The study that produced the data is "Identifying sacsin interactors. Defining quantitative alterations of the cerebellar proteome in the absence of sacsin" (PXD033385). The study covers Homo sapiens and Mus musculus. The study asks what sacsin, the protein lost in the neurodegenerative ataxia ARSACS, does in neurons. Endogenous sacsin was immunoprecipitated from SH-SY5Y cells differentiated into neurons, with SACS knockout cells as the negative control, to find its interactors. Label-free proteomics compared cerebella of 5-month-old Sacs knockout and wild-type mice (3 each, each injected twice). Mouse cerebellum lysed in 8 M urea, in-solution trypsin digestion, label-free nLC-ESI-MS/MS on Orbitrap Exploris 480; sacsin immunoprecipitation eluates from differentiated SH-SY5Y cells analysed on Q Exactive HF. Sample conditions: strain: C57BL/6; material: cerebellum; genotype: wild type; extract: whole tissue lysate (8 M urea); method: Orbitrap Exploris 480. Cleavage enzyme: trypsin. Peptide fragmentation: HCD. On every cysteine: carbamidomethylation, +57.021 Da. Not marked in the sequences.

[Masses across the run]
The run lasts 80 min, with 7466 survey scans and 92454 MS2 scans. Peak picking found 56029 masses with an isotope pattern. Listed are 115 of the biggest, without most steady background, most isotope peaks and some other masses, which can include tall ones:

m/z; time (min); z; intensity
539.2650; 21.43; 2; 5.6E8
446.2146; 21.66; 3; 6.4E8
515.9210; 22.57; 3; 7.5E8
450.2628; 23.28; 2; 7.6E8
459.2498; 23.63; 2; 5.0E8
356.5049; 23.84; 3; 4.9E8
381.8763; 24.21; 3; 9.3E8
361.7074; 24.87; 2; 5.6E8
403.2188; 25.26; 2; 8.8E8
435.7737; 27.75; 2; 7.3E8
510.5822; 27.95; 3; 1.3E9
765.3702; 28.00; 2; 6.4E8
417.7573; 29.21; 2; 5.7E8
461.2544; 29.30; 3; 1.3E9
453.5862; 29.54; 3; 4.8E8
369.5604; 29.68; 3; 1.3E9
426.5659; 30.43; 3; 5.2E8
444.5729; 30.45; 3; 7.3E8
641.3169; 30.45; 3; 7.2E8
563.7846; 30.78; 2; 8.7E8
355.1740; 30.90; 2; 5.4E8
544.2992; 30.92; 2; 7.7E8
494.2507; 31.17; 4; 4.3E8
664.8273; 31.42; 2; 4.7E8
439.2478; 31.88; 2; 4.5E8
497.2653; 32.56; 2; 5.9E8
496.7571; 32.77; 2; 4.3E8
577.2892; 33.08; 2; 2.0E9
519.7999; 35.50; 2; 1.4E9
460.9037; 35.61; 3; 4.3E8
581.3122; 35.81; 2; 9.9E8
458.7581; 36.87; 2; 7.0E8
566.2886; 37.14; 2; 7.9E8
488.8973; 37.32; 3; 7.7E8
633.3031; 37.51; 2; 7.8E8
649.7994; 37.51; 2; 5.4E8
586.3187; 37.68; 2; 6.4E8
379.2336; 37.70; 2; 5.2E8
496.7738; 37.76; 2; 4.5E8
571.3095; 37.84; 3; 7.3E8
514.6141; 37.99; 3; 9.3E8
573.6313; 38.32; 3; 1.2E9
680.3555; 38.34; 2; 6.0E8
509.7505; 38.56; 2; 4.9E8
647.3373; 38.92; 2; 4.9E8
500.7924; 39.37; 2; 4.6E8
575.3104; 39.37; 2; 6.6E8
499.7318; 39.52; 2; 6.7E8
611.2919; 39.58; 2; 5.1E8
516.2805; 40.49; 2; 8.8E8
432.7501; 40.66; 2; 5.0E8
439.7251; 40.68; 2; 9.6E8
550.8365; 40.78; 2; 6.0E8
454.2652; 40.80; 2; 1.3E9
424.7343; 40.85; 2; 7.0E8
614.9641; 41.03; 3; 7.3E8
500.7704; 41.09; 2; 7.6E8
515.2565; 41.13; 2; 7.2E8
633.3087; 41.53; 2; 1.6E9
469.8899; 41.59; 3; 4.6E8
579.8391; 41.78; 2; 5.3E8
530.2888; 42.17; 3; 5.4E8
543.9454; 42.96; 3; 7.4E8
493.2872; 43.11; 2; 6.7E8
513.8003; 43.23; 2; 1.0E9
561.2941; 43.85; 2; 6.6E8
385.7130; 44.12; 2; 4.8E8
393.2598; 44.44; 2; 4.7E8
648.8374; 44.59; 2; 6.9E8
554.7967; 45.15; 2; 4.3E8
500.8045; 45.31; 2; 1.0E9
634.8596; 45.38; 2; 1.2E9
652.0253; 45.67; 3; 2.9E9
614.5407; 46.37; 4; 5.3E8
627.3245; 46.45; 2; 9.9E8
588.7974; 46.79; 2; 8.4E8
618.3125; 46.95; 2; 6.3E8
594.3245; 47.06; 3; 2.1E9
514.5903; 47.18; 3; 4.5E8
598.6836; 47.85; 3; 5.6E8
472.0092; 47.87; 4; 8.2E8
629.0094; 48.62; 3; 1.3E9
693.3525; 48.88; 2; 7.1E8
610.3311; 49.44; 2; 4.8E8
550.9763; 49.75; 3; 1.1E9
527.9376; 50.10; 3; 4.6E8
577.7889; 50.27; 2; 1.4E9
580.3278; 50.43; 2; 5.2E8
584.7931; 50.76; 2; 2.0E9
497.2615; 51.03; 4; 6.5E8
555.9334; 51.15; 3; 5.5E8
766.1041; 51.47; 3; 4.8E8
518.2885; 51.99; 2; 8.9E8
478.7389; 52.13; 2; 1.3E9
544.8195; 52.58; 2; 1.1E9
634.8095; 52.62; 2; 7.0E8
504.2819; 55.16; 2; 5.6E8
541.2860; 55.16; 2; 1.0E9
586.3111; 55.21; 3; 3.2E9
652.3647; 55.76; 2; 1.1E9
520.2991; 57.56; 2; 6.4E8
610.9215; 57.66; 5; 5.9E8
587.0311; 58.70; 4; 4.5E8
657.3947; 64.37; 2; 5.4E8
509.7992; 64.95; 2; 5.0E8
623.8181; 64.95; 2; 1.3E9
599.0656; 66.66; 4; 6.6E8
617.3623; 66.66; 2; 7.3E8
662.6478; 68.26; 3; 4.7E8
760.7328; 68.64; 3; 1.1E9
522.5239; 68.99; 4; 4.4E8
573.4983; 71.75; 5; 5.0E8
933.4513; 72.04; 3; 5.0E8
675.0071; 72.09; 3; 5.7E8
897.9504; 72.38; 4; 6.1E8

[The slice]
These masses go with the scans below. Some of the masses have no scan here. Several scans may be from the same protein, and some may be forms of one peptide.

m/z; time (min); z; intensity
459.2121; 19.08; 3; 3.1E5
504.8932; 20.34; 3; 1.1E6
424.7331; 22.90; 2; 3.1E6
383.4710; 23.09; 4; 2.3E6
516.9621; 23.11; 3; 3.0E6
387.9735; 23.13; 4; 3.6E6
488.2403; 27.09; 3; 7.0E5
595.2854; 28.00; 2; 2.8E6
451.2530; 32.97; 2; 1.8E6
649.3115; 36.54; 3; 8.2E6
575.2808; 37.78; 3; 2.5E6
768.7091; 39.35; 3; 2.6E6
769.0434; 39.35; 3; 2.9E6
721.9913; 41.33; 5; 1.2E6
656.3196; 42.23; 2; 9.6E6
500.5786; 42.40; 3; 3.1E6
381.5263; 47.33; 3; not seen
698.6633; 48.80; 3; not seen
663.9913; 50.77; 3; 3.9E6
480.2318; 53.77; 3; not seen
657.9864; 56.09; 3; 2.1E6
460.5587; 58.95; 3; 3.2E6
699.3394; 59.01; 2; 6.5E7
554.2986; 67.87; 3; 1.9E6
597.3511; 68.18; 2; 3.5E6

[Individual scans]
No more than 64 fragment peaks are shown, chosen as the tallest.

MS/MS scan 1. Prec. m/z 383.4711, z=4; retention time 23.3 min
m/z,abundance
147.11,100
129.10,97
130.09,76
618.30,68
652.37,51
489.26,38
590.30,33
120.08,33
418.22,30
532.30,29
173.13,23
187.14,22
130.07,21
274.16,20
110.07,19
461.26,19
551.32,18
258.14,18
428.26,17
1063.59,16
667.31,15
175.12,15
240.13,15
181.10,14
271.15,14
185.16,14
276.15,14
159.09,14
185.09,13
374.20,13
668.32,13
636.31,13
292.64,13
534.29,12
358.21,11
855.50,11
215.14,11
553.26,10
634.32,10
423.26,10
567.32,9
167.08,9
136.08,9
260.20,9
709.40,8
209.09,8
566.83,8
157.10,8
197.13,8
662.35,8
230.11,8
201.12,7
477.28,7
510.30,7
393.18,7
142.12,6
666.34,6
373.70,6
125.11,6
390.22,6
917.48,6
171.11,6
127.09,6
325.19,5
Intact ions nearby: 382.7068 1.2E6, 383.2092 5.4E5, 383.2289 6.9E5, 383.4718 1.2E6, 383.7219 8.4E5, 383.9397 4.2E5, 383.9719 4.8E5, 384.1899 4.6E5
Interpreted peaks: 129.10: y1-H2O; 130.09: y1-NH3; 147.11: y1; 171.11: a2; 181.10: b2-H2O; 258.14: a3; 358.21: y13 4+; 428.26: y7 2+; 477.28: y13 3+; 566.83: y10 2+; 567.32: y10 2+ isotope; 709.40: int. PTREPK; 855.50: y7
Proposed peptide: TPSLPT[Dehydrated]PPTREPKK
ID confidence: 20%
Also possible: T[Dehydrated]PSLPTPPTREPKK [15%]
Localization is not certain.
Source protein: Microtubule-associated protein tau (Mapt, P10637), if the peptide is right

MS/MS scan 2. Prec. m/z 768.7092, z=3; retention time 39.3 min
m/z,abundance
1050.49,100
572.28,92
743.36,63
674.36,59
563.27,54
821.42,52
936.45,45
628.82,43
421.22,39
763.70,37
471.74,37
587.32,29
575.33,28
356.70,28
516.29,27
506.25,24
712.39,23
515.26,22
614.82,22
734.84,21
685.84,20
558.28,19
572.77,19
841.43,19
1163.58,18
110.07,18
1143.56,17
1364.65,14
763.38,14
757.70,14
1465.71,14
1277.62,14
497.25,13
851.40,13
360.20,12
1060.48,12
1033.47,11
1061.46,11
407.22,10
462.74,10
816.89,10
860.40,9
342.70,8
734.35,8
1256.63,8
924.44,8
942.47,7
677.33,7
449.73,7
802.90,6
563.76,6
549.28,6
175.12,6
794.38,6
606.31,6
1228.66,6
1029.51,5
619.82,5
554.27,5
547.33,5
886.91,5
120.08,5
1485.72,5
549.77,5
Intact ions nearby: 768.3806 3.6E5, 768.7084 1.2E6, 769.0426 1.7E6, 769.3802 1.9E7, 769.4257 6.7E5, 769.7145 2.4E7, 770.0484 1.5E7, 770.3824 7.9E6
Interpreted peaks: none made
Proposed peptide: unassigned

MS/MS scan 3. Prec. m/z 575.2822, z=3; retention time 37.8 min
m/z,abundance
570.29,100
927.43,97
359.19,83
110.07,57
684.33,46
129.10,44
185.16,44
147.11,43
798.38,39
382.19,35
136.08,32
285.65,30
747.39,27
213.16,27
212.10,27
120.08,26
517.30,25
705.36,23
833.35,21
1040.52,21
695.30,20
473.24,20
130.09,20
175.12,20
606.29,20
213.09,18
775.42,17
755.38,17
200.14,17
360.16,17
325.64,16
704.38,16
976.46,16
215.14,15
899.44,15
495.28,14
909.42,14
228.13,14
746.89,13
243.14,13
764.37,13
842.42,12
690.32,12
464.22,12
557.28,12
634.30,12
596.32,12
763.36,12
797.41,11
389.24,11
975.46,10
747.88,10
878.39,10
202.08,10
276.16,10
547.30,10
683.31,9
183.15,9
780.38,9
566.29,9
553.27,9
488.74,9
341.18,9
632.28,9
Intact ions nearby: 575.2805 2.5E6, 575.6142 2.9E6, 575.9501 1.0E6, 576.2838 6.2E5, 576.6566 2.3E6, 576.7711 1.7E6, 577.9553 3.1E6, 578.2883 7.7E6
Interpreted peaks: 110.07: imm(H); 129.10: y1-H2O; 130.09: y1-NH3; 147.11: y1; 200.14: int. LN-CO; 212.10: int. NP; 213.09: int. PD; 215.14: int. LT; 228.13: int. LN; 243.14: int. EL; 285.65: y5 2+; 341.18: y3-H2O; 359.19: y3; 382.19: b3; 464.22: b8 2+; 473.24: y4; 495.28: b4; 570.29: y5; 596.32: b5; 606.29: y11-H2O 2+; 684.33: y6; 797.41: y7; 798.38: b7; 909.42: b8-H2O; 927.43: b8; 1040.52: b9
Proposed peptide: LMHLTSDELNPNPDK
ID confidence: 99%
Source protein: NudC domain-containing protein 1 (Nudcd1, Q6PIP5)
Probably co-isolated: DRM[Oxidation]VNSNLASVEELK [z=3] - 389.24: y3; 632.28: b5; 704.38: y6; 775.42: y7; 833.35: b7

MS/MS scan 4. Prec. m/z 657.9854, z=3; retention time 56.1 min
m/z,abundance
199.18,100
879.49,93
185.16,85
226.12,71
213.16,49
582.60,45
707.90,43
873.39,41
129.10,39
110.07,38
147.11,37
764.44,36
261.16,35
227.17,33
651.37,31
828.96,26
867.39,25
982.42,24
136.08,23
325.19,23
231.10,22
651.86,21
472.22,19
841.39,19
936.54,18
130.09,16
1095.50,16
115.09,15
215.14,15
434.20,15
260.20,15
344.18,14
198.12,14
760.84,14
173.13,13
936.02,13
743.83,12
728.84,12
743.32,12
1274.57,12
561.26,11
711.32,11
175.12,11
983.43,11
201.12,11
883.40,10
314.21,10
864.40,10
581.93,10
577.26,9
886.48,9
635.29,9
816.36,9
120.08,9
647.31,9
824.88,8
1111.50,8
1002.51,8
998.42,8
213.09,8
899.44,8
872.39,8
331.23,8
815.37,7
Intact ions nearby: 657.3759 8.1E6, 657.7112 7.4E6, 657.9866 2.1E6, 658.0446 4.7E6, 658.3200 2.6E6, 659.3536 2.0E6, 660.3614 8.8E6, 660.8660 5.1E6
Interpreted peaks: 129.10: y1-H2O; 130.09: y1-NH3; 136.08: imm(Y); 147.11: y1; 199.18: a2; 227.17: b2; 261.16: y2; 325.19: int. PQV; 434.20: y7 2+; 582.60: y14 3+; 647.31: y5; 711.32: y11 2+; 760.84: y12 2+; 816.36: y13-NH3 2+; 824.88: y13 2+; 864.40: y14-H2O 2+; 867.39: y7; 873.39: y14 2+; 982.42: y8; 1095.50: y9
Proposed peptide: LLPQVM[Dioxidation]YLDGYDRDNK
ID confidence: 90%
Source protein: Acidic leucine-rich nuclear phosphoprotein 32 family member A (Anp32a, O35381)

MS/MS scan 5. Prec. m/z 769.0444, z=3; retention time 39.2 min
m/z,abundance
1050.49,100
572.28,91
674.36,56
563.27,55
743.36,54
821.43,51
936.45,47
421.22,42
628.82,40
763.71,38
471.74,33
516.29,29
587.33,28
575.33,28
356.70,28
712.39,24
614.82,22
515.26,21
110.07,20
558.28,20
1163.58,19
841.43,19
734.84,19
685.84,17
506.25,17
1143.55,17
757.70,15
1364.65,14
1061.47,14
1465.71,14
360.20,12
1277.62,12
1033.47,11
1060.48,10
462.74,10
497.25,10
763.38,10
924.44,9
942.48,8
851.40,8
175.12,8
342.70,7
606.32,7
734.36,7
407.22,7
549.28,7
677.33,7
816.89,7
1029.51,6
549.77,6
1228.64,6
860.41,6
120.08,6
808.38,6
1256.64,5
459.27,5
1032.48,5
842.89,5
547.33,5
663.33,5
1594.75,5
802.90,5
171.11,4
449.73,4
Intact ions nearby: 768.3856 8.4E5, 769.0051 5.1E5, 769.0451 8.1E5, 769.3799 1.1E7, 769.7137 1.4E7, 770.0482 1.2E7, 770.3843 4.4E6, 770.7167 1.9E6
Interpreted peaks: 175.12: y1; 563.27: b11-H2O 2+; 572.28: b11 2+; 628.82: b12 2+; 677.33: b14-NH3 2+; 685.84: b14 2+; 1143.55: b11; 1228.64: a12; 1256.64: b12
Proposed peptide: QTKMAPSRADGLGGQADLMAER isolated at M+2
ID confidence: 35%
Source protein: Synaptic vesicle glycoprotein 2B (Sv2b, Q8BG39), if the peptide is right

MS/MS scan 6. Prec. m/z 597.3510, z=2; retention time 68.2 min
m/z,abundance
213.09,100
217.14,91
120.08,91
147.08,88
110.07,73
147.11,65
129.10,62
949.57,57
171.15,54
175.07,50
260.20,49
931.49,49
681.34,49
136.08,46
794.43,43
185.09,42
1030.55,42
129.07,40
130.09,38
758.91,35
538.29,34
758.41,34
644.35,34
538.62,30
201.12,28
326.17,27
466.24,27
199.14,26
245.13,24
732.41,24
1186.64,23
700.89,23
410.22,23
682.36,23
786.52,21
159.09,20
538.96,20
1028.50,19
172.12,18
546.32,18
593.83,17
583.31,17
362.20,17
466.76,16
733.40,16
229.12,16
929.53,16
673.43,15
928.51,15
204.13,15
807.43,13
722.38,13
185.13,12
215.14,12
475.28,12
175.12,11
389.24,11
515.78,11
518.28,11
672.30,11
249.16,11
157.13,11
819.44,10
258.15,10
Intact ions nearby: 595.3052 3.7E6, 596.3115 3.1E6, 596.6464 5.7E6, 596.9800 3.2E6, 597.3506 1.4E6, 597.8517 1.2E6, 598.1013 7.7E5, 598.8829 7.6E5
Interpreted peaks: 129.10: y1-H2O; 130.09: y1-NH3; 136.08: imm(Y); 147.11: y1; 201.12: y2-NH3; 217.14: a2; 245.13: b2; 475.28: y8 2+; 673.43: y6; 786.52: y7; 949.57: y8; 1030.55: b9-NH3
Proposed peptide: MIYLQTLLAK
ID confidence: 90%
Source protein: Breakpoint cluster region protein (Bcr, Q6PAJ1)
Probably co-isolated: SSPDLTGVVHIYEELK [z=3] - 175.07: b2; 260.20: y2; 389.24: y3; 518.28: y4; 681.34: y5; 794.43: y6; 931.49: y7; 1186.64: y10

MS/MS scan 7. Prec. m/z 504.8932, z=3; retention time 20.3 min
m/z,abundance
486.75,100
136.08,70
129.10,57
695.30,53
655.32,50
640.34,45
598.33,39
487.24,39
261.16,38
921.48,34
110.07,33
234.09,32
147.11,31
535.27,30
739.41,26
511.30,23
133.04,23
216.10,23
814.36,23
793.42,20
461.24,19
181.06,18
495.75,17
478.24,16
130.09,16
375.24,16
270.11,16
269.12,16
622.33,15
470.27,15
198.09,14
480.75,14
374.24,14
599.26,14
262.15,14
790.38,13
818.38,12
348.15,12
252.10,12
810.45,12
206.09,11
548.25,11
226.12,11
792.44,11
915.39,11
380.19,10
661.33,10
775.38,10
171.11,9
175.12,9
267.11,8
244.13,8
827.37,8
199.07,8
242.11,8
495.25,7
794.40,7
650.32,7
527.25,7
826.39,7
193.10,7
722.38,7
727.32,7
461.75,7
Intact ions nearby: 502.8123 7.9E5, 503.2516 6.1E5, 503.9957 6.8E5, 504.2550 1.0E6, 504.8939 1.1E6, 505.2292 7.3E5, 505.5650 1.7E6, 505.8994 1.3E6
Interpreted peaks: 133.04: imm(C(cam)); 136.08: imm(Y); 175.12: y1; 262.15: y2; 348.15: y5 2+; 375.24: y3; 527.25: b5; 535.27: y4; 655.32: b7; 695.30: y5; 790.38: a8; 818.38: b8; 915.39: y7
Proposed peptide: PRGSEAGYCCLSR
ID confidence: 99%
Source protein: Long-chain-fatty-acid--CoA ligase ACSBG1 (Acsbg1, Q99PU5)

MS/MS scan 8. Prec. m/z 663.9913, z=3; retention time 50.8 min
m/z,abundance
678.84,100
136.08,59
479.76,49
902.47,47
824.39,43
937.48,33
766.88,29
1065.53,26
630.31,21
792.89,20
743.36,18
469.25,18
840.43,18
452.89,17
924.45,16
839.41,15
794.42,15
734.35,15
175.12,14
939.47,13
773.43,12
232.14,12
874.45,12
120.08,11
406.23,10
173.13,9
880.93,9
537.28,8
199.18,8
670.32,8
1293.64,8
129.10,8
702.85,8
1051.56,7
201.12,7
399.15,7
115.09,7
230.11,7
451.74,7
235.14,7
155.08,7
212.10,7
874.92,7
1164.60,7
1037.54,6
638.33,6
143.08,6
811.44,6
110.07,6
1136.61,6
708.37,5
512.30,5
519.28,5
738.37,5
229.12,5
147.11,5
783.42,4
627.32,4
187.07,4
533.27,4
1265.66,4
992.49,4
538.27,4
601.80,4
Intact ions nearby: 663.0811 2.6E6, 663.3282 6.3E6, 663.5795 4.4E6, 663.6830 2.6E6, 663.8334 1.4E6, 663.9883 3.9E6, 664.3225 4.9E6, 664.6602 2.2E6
Interpreted peaks: 115.09: a2; 143.08: b2; 175.12: y1; 212.10: b3-H2O; 230.11: b3; 232.14: y2; 702.85: y12 2+; 738.37: y13 2+; 766.88: y14 2+; 824.39: y15 2+; 880.93: y16 2+; 924.45: y17 2+
Proposed peptide: AASLDGAEEALWTTRADGR
ID confidence: 99%
Source protein: Long-chain-fatty-acid--CoA ligase ACSBG1 (Acsbg1, Q99PU5)
Probably co-isolated: LIRDFQEYVEPGEDFPASPQRR [z=4] - 773.43: b6; 902.47: b7; 1065.53: b8; 1164.60: b9; 1293.64: b10

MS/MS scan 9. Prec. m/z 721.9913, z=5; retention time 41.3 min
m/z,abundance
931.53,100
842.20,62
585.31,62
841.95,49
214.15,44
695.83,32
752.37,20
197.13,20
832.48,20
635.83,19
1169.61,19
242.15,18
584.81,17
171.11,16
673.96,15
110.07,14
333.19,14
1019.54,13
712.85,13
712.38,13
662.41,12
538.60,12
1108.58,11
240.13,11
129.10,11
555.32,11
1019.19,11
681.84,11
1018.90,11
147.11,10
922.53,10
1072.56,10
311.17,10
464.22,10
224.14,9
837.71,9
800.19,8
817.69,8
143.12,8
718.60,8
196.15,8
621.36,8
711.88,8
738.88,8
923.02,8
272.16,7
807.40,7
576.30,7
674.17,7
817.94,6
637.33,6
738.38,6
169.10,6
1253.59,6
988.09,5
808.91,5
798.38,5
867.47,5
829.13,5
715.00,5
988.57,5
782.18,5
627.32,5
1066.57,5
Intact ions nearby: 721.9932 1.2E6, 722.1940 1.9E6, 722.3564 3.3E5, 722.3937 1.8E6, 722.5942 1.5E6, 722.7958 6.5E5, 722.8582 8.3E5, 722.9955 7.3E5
Interpreted peaks: 110.07: imm(H); 129.10: y1-H2O; 147.11: y1; 214.15: a2; 224.14: b2-H2O; 240.13: int. PAA; 242.15: b2; 311.17: int. PAAA; 555.32: y15 3+; 621.36: y17 3+; 662.41: y12 2+; 738.88: b15-H2O 2+; 807.40: b16-H2O 2+; 832.48: y15 2+; 922.53: y17-H2O 2+; 923.02: y17-NH3 2+; 931.53: y17 2+
Proposed peptide: QLPAAAPDKTEVTGDHIPTPQDLPQRKPSLVASK
ID confidence: 60%
Source protein: cAMP-regulated phosphoprotein 19 (Arpp19, P56212), if the peptide is right

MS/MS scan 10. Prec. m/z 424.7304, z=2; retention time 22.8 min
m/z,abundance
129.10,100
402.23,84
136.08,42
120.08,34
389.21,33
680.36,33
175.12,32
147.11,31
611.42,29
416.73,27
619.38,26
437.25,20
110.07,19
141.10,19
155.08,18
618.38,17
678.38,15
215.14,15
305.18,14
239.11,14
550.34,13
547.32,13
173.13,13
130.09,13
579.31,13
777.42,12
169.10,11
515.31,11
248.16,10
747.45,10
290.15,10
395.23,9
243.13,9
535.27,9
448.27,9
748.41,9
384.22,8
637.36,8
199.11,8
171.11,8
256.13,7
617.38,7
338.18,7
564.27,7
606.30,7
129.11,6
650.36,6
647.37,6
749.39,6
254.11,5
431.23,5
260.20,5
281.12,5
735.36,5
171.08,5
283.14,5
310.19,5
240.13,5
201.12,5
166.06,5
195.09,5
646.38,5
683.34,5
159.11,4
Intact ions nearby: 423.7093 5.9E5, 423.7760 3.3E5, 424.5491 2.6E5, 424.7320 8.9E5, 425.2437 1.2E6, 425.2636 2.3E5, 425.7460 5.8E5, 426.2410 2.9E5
Interpreted peaks: 129.10: y1-H2O; 130.09: y1-NH3; 141.10: a2; 147.11: y1; 169.10: b2; 260.20: y2; 389.21: y7 2+; 448.27: y4; 579.31: y5; 680.36: y6; 777.42: y7
Proposed peptide: APTMTSLK
ID confidence: 99%
Source protein: Solute carrier family 26 member 6 (Slc26a6, Q8CIW6)

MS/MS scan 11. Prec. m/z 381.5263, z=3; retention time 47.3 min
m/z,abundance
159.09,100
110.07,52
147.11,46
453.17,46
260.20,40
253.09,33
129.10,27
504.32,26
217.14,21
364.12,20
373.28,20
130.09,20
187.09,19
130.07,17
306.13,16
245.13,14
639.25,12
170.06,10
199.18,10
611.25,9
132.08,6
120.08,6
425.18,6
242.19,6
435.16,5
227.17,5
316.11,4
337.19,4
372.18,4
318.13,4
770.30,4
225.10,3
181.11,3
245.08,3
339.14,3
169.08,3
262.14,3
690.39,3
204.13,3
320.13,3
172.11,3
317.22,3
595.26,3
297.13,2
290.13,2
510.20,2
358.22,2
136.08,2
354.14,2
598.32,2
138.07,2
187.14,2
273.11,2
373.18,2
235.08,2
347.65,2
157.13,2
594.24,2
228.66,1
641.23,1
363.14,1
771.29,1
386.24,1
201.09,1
Interpreted peaks: 110.07: imm(H); 129.10: y1-H2O; 130.09: y1-NH3; 147.11: y1; 159.09: imm(W); 187.14: y3 2+; 199.18: int. IL-CO; 201.09: int. EA; 217.14: int. MI-CO; 225.10: a2; 227.17: int. IL; 235.08: b2-H2O; 242.19: y2-H2O; 245.13: int. MI; 253.09: b2; 260.20: y2; 290.13: int. WM-CO; 316.11: int. DEA; 318.13: int. WM; 320.13: b5 2+; 337.19: y5-NH3 2+; 354.14: a3; 358.22: int. MIL; 364.12: b3-H2O; 373.28: y3; 425.18: a4; 435.16: b4-H2O; 453.17: b4; 504.32: y4; 611.25: a5; 639.25: b5; 690.39: y5; 770.30: b6
Proposed peptide: HDEAWMILK
ID confidence: 99%
Source protein: Synaptic vesicle glycoprotein 2B (Sv2b, Q8BG39) (or a close relative)

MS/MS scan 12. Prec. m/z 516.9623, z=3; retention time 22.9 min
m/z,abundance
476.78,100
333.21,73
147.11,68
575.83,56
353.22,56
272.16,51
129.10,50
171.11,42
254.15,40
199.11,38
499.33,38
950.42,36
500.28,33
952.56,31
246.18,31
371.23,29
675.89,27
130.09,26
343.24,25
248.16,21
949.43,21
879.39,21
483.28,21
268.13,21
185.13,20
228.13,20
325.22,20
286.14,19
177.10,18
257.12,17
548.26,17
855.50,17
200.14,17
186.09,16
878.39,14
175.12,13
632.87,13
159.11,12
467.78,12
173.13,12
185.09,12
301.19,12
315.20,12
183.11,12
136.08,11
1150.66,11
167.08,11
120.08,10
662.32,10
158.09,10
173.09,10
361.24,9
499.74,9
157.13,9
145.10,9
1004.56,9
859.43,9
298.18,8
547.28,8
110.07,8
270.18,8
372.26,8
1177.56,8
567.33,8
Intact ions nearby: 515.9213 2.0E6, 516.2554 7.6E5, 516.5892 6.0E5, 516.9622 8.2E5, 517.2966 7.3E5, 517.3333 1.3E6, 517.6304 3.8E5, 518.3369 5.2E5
Interpreted peaks: 129.10: y1-H2O; 130.09: y1-NH3; 147.11: y1; 171.11: a2; 199.11: b2; 268.13: b3-H2O; 286.14: b3; 298.18: int. PSL; 372.26: y3; 467.78: y8-H2O 2+; 476.78: y8 2+; 483.28: y4-H2O; 575.83: y10 2+; 675.89: y12 2+; 855.50: y7; 952.56: y8; 1150.66: y10
Proposed peptide: TPSLPTPPTREPKK
ID confidence: 99%
Source protein: Microtubule-associated protein tau (Mapt, P10637)

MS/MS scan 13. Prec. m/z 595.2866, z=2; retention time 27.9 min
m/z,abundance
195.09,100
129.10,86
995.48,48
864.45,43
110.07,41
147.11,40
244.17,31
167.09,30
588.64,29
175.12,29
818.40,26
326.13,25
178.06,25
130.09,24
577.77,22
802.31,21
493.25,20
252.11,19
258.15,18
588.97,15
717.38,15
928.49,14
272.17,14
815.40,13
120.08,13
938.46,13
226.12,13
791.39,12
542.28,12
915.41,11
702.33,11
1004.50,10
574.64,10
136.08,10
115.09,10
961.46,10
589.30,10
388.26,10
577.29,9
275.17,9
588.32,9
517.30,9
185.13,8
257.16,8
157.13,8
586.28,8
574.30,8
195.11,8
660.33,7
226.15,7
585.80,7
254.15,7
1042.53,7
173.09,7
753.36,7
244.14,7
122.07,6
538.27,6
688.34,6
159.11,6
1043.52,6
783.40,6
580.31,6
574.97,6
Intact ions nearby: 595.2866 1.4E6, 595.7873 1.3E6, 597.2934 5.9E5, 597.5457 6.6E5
Interpreted peaks: 110.07: imm(H); 120.08: imm(F); 129.10: y1-H2O; 130.09: y1-NH3; 147.11: y1; 167.09: a2; 195.09: b2; 257.16: y2-H2O; 258.15: y2-NH3; 275.17: y2; 326.13: b3; 388.26: y3; 517.30: y4; 586.28: prec-H2O 2+; 717.38: y6; 802.31: b7; 864.45: y7; 915.41: b8; 995.48: y8
Proposed peptide: GHMFAEELQK
ID confidence: 99%
Source protein: Corrinoid adenosyltransferase MMAB (Mmab, Q9D273)

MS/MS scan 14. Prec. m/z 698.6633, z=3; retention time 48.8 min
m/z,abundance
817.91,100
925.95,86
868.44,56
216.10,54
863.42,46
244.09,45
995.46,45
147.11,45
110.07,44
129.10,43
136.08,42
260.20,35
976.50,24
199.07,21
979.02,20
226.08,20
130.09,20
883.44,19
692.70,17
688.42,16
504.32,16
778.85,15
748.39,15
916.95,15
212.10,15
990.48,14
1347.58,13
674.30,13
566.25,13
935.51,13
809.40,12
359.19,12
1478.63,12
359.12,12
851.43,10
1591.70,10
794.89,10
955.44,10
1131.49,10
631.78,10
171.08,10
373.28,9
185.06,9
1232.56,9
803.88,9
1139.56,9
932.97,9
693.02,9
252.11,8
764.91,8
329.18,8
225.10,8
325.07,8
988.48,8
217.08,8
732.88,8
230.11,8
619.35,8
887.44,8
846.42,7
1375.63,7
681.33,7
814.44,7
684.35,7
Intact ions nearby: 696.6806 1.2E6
Interpreted peaks: 129.10: y1-H2O; 130.09: y1-NH3; 136.08: imm(Y); 147.11: y1; 199.07: int. DT-H2O; 212.10: int. PN; 216.10: a2; 217.08: int. DT; 226.08: b2-H2O; 244.09: b2; 260.20: y2; 359.12: b3; 373.28: y3; 504.32: y4; 619.35: y5; 748.39: y6; 809.40: y13-NH3 2+; 817.91: y13 2+; 863.42: y7; 868.44: y14 2+; 916.95: y15-H2O 2+; 925.95: y15 2+; 976.50: y8; 990.48: y16 2+; 1139.56: y9
Proposed peptide: NEDTPNRQYLDEDMLLK
ID confidence: 99%
Source protein: Secretogranin-2 (Scg2, Q03517)

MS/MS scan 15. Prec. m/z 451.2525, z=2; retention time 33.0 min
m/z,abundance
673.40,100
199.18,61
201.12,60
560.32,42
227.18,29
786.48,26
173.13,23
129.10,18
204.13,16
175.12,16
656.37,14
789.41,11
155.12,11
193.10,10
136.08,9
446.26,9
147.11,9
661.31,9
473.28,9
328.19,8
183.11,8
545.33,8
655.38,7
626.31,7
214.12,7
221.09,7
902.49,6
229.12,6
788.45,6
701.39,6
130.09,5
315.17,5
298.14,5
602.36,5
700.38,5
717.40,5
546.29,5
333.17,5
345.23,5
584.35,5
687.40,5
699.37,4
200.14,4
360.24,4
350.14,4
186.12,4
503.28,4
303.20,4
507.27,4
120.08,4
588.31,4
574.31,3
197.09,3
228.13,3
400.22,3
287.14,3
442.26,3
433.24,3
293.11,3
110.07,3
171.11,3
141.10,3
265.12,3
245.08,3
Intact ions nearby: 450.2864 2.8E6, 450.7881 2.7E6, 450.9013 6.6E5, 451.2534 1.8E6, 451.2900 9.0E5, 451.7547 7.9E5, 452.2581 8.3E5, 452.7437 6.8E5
Interpreted peaks: 129.10: y1-H2O; 130.09: y1-NH3; 147.11: y1; 186.12: y2-H2O; 200.14: int. QV-CO; 201.12: a2; 204.13: y2; 228.13: int. QV; 229.12: b2; 315.17: y3-H2O; 328.19: y6-H2O 2+; 333.17: y3; 446.26: y4; 545.33: y5; 655.38: y6-H2O; 656.37: y6-NH3; 673.40: y6; 786.48: y7
Proposed peptide: DIQVLEGK
ID confidence: 99%
Source protein: NudC domain-containing protein 1 (Nudcd1, Q6PIP5)

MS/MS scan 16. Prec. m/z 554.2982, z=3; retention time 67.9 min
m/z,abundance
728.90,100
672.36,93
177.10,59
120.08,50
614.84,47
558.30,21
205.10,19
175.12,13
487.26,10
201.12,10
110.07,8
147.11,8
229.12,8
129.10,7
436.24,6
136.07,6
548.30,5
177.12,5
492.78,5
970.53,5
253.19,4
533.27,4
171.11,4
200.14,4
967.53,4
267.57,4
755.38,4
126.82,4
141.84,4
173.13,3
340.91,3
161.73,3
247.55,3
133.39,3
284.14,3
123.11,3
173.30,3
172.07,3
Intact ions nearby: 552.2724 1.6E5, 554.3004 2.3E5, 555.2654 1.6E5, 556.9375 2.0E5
Interpreted peaks: 120.08: imm(F); 175.12: y1; 177.10: a2; 201.12: int. LD-CO; 205.10: b2; 229.12: int. LD; 436.24: y7 2+; 487.26: y4; 492.78: y8 2+; 548.30: prec-H2O 3+; 558.30: y9 2+; 614.84: y10 2+; 672.36: y11 2+; 728.90: y12 2+; 755.38: y6-NH3; 967.53: y8-NH3
Proposed peptide: GFLDLMLVREPSQR
ID confidence: 99%
Source protein: Serine/threonine-protein kinase PAK 5 (Pak5, Q8C015)

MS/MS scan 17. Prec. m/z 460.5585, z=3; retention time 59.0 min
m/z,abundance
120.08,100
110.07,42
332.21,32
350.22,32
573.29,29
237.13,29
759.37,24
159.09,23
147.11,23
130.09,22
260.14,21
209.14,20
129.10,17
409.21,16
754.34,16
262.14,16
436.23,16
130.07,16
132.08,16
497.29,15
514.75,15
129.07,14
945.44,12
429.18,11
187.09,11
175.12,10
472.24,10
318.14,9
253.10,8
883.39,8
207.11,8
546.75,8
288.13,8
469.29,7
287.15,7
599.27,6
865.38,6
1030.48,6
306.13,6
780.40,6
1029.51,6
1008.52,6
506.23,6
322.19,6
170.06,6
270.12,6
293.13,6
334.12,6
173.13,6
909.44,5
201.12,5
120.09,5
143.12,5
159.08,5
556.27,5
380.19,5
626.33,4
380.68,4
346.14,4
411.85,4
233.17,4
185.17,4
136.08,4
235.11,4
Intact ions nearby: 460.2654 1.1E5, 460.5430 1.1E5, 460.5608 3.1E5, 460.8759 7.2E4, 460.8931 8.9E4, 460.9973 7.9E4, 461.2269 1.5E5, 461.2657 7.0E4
Interpreted peaks: 110.07: imm(H); 120.08: imm(F); 129.10: y1-H2O; 130.09: y1-NH3; 147.11: y1; 209.14: a2; 237.13: b2; 262.14: y2; 332.21: b3-H2O; 346.14: int. DT[Dehydrated]F; 350.22: b3; 409.21: y3; 469.29: a4; 497.29: b4; 626.33: b5; 754.34: y6; 865.38: y7-H2O; 883.39: y7
Proposed peptide: HVLFEDT[Dehydrated]FFDK
ID confidence: 65%
Also possible: HVLFED[Dehydrated]TFFDK [25%]
Localization is not certain.
Source protein: Synaptic vesicle glycoprotein 2B (Sv2b, Q8BG39)

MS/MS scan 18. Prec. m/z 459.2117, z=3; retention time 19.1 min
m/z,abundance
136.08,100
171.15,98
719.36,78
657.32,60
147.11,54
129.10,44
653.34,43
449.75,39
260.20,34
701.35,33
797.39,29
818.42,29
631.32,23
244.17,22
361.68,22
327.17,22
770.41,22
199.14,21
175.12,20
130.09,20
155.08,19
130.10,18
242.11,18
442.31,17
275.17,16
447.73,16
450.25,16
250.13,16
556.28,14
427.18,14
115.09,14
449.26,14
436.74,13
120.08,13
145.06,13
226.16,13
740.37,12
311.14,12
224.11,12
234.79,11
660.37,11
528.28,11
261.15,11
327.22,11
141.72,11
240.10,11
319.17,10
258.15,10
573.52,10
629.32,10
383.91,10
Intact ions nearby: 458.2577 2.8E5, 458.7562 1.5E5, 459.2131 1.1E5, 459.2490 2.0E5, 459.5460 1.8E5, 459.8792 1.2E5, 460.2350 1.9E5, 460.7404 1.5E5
Interpreted peaks: 136.08: imm(Y); 145.06: b2; 175.12: y1; 242.11: int. SPG; 250.13: y5 2+; 319.17: y3; 327.17: y7 2+; 361.68: y8-H2O 2+; 447.73: y10 2+; 556.28: y6; 653.34: y7; 740.37: y8; 797.39: y9
Proposed peptide: SGYSSPGSPGT[Dehydrated]PGSR
ID confidence: 80%
Also possible: SGYSSPGSPGTPGS[Dehydrated]R [5%]
Localization is not certain.
Source protein: Microtubule-associated protein tau (Mapt, P10637)

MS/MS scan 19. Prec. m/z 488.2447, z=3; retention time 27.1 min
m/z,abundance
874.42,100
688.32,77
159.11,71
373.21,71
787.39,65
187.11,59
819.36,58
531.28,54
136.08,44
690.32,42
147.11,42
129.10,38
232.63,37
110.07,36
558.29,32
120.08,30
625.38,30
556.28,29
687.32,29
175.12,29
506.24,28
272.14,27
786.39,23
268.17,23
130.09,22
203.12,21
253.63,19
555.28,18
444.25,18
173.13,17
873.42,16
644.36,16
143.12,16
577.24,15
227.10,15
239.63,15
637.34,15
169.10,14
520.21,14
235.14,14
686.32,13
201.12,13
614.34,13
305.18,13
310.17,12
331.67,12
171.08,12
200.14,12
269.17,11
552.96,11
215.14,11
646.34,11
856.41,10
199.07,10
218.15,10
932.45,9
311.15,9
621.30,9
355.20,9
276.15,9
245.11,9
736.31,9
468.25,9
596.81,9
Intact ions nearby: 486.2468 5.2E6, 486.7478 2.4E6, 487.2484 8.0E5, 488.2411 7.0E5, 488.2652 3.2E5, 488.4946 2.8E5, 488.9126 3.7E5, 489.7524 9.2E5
Interpreted peaks: 110.07: imm(H); 129.10: y1-H2O; 130.09: y1-NH3; 147.11: y1; 171.08: a2; 187.11: y3 2+; 199.07: b2; 276.15: y2; 355.20: y3-H2O; 373.21: y3; 444.25: y4; 520.21: b5; 531.28: y5; 577.24: b6; 621.30: int. PSHGLE; 644.36: y6; 690.32: b7; 819.36: b8; 932.45: b9
Proposed peptide: [Glu->pyro-Glu]-ESPSHGLELSAPEK
ID confidence: 70%
Source protein: Long-chain-fatty-acid--CoA ligase ACSBG1 (Acsbg1, Q99PU5), if the peptide is right

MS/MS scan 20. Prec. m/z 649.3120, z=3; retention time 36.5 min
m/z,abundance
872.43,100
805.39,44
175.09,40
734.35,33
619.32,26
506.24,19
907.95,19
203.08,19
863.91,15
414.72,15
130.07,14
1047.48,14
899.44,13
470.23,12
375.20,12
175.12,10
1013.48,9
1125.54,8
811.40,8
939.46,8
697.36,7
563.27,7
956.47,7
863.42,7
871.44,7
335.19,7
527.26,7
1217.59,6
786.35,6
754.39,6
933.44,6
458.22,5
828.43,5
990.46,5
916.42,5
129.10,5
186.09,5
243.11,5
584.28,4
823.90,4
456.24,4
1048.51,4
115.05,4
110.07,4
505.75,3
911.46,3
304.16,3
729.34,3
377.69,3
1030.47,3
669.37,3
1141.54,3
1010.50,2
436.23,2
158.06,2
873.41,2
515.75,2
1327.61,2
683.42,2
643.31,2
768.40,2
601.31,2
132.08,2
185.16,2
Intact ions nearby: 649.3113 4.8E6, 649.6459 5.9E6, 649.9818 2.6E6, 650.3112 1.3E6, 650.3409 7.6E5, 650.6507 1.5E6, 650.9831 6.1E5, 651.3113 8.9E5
Interpreted peaks: 115.05: int. GG; 175.09: a2; 175.12: y1; 186.09: int. GQ; 203.08: b2; 243.11: int. GGQ; 304.16: y2; 375.20: y3; 458.22: y8-H2O 2+; 506.24: y4; 527.26: int. PSRAD; 584.28: int. PSRADG; 601.31: y5-H2O; 619.32: y5; 643.31: prec-H2O 3+; 729.34: b7; 734.35: y6; 786.35: b8; 805.39: y7; 823.90: y16 2+; 863.42: y17-H2O 2+; 863.91: y17-NH3 2+; 871.44: a9; 872.43: y17 2+; 899.44: b9; 907.95: y18 2+; 916.42: y8-NH3; 933.44: y8; 956.47: b10; 990.46: y9; 1013.48: b11; 1030.47: y10-NH3; 1047.48: y10; 1141.54: b12; 1217.59: y12; 1327.61: b14
Proposed peptide: MAPSRADGLGGQADLMAER
ID confidence: 99%
Source protein: Synaptic vesicle glycoprotein 2B (Sv2b, Q8BG39)

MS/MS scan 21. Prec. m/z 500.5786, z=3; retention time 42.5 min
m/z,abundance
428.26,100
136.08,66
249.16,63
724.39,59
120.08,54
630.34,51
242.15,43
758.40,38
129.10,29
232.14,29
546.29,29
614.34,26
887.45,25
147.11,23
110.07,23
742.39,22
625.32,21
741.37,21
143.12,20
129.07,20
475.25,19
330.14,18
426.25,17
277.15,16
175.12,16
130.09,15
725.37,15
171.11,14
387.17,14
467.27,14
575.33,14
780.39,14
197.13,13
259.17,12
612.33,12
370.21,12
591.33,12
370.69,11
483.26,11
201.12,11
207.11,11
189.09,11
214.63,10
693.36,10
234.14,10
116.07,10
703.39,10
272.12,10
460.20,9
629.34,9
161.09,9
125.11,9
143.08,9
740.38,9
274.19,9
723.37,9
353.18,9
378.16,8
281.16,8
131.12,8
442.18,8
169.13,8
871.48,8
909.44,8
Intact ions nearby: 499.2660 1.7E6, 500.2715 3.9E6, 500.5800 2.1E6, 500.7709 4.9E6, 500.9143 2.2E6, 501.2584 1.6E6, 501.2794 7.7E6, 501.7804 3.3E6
Interpreted peaks: 120.08: imm(F); 129.10: y1-H2O; 130.09: y1-NH3; 147.11: y1; 161.09: a2; 189.09: b2; 272.12: b3-H2O; 460.20: b5-H2O; 475.25: y4; 546.29: y5; 693.36: y6; 780.39: y7; 909.44: y8
Proposed peptide: STTSTIESFAAQEK
ID confidence: 99%
Source protein: Luc7-like protein 3 (Luc7l3, Q5SUF2)

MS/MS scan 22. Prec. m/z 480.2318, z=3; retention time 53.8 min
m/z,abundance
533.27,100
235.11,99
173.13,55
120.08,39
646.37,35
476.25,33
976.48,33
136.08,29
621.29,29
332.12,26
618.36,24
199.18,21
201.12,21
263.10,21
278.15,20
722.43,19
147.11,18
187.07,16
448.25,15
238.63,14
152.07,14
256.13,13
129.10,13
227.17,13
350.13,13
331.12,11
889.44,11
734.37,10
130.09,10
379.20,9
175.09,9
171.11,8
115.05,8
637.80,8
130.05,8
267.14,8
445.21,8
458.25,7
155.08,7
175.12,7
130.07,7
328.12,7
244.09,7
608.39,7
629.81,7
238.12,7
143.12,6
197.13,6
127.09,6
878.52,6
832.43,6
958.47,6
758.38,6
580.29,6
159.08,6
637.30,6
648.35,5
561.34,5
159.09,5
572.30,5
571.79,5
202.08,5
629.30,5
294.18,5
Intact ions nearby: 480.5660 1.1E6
Interpreted peaks: 115.05: int. GG; 120.08: imm(F); 127.09: int. GP-CO; 129.10: y1-H2O; 130.09: y1-NH3; 143.12: int. LG-CO; 147.11: y1; 155.08: int. GP; 159.08: int. GE-CO; 171.11: int. LG; 173.13: int. SI-CO; 187.07: int. GE; 201.12: int. SI; 202.08: int. SGG; 235.11: a2; 238.12: int. GPT-H2O; 238.63: y4 2+; 244.09: int. GGE; 256.13: int. GPT; 263.10: b2; 267.14: y5 2+; 278.15: y2; 331.12: int. SGGE; 332.12: b3-H2O; 350.13: b3; 379.20: y3; 445.21: b4-H2O; 458.25: y4-H2O; 476.25: y4; 533.27: y5; 580.29: y12-NH3 2+; 646.37: y6; 758.38: y7-NH3; 832.43: y8; 889.44: y9; 958.47: y10-H2O; 976.48: y10
Proposed peptide: DFSISGGELGPTMK
ID confidence: 99%
Source protein: Long-chain-fatty-acid--CoA ligase ACSBG1 (Acsbg1, Q99PU5)

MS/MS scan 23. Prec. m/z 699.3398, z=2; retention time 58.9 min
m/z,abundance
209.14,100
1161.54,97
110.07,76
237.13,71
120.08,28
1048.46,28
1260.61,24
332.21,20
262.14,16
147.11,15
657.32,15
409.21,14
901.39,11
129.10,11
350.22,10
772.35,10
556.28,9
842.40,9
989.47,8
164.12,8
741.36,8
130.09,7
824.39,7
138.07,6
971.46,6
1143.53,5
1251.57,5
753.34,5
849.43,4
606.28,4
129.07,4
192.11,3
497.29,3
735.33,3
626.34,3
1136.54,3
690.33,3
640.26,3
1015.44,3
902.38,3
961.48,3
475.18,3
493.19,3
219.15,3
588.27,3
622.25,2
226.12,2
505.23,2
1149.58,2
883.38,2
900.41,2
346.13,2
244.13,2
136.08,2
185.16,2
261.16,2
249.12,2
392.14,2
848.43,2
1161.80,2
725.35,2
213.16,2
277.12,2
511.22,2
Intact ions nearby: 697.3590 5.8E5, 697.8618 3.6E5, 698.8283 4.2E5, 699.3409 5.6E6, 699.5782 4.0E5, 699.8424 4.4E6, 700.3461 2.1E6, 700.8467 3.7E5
Interpreted peaks: 110.07: imm(H); 120.08: imm(F); 129.10: y1-H2O; 130.09: y1-NH3; 147.11: y1; 185.16: int. VL-CO; 209.14: a2; 213.16: int. VL; 237.13: b2; 244.13: y2-H2O; 249.12: int. TF; 261.16: int. LF; 262.14: y2; 277.12: int. FE; 332.21: b3-H2O; 350.22: b3; 392.14: int. FED; 409.21: y3; 493.19: int. FEDT; 497.29: b4; 505.23: int. LFED; 511.22: int. DTFF; 556.28: y4; 657.32: y5; 690.33: prec-H2O 2+; 741.36: b6; 772.35: y6; 824.39: b7-H2O; 842.40: b7; 883.38: y7-H2O; 901.39: y7; 961.48: a8; 971.46: b8-H2O; 989.47: b8; 1048.46: y8; 1136.54: b9; 1143.53: y9-H2O; 1161.54: y9; 1251.57: b10; 1260.61: y10
Proposed peptide: HVLFEDTFFDK
ID confidence: 99%
Source protein: Synaptic vesicle glycoprotein 2B (Sv2b, Q8BG39)

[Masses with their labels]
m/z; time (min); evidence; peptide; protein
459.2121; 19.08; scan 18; SGYSSPGSPGT[Dehydrated]PGSR (site uncertain); Mapt
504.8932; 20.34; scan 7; PRGSEAGYCCLSR; Acsbg1
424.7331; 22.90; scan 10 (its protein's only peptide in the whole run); APTMTSLK; Slc26a6 (rests on one peptide)
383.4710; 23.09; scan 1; TPSLPT[Dehydrated]PPTREPKK (only a guess); Mapt, if the peptide is right
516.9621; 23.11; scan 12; TPSLPTPPTREPKK; Mapt
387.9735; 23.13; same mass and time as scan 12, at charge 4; TPSLPTPPTREPKK; Mapt
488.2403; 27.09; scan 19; [Glu->pyro-Glu]-ESPSHGLELSAPEK (uncertain); Acsbg1, if the peptide is right
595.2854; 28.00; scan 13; GHMFAEELQK; Mmab
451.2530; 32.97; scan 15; DIQVLEGK; Nudcd1
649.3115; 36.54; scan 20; MAPSRADGLGGQADLMAER; Sv2b
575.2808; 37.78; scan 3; LMHLTSDELNPNPDK; Nudcd1
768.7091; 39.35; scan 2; unknown; -
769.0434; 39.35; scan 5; QTKMAPSRADGLGGQADLMAER isolated at M+2 (only a guess); Sv2b, if the peptide is right
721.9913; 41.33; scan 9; QLPAAAPDKTEVTGDHIPTPQDLPQRKPSLVASK (uncertain); Arpp19, if the peptide is right
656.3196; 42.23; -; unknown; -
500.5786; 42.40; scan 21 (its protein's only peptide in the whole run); STTSTIESFAAQEK; Luc7l3 (rests on one peptide)
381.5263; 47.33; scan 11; HDEAWMILK; Sv2b (or a close relative)
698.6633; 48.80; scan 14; NEDTPNRQYLDEDMLLK; Scg2
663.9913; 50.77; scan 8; AASLDGAEEALWTTRADGR; Acsbg1
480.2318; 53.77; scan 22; DFSISGGELGPTMK; Acsbg1
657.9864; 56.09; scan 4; LLPQVM[Dioxidation]YLDGYDRDNK; Anp32a
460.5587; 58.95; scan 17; HVLFEDT[Dehydrated]FFDK (site uncertain); Sv2b
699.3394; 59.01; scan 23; HVLFEDTFFDK; Sv2b
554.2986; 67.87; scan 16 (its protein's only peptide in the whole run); GFLDLMLVREPSQR; Pak5 (rests on one peptide)
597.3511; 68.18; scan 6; MIYLQTLLAK; Bcr

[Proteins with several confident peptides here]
- Scans 3 and 15: 2 peptides of NudC domain-containing protein 1 (Nudcd1, Q6PIP5). These scans cover residues 316-323 and 382-396 of its 582 residues.
- Scans 7, 8 and 22: 3 peptides of Long-chain-fatty-acid--CoA ligase ACSBG1 (Acsbg1, Q99PU5). These scans cover residues 2-14, 68-86 and 685-698 of its 721 residues. Scan 19 may belong here too.
- Scans 11, 17, 20 and 23: 3 peptides of Synaptic vesicle glycoprotein 2B (Sv2b, Q8BG39). These scans cover residues 66-84, 310-318 and 466-476 of its 683 residues. 1 of the peptides could also come from a close relative. Scan 5 may belong here too.
- Scans 12 and 18: 2 peptides of Microtubule-associated protein tau (Mapt, P10637). These scans cover residues 487-501 and 504-517 of its 733 residues. Scan 1 may belong here too.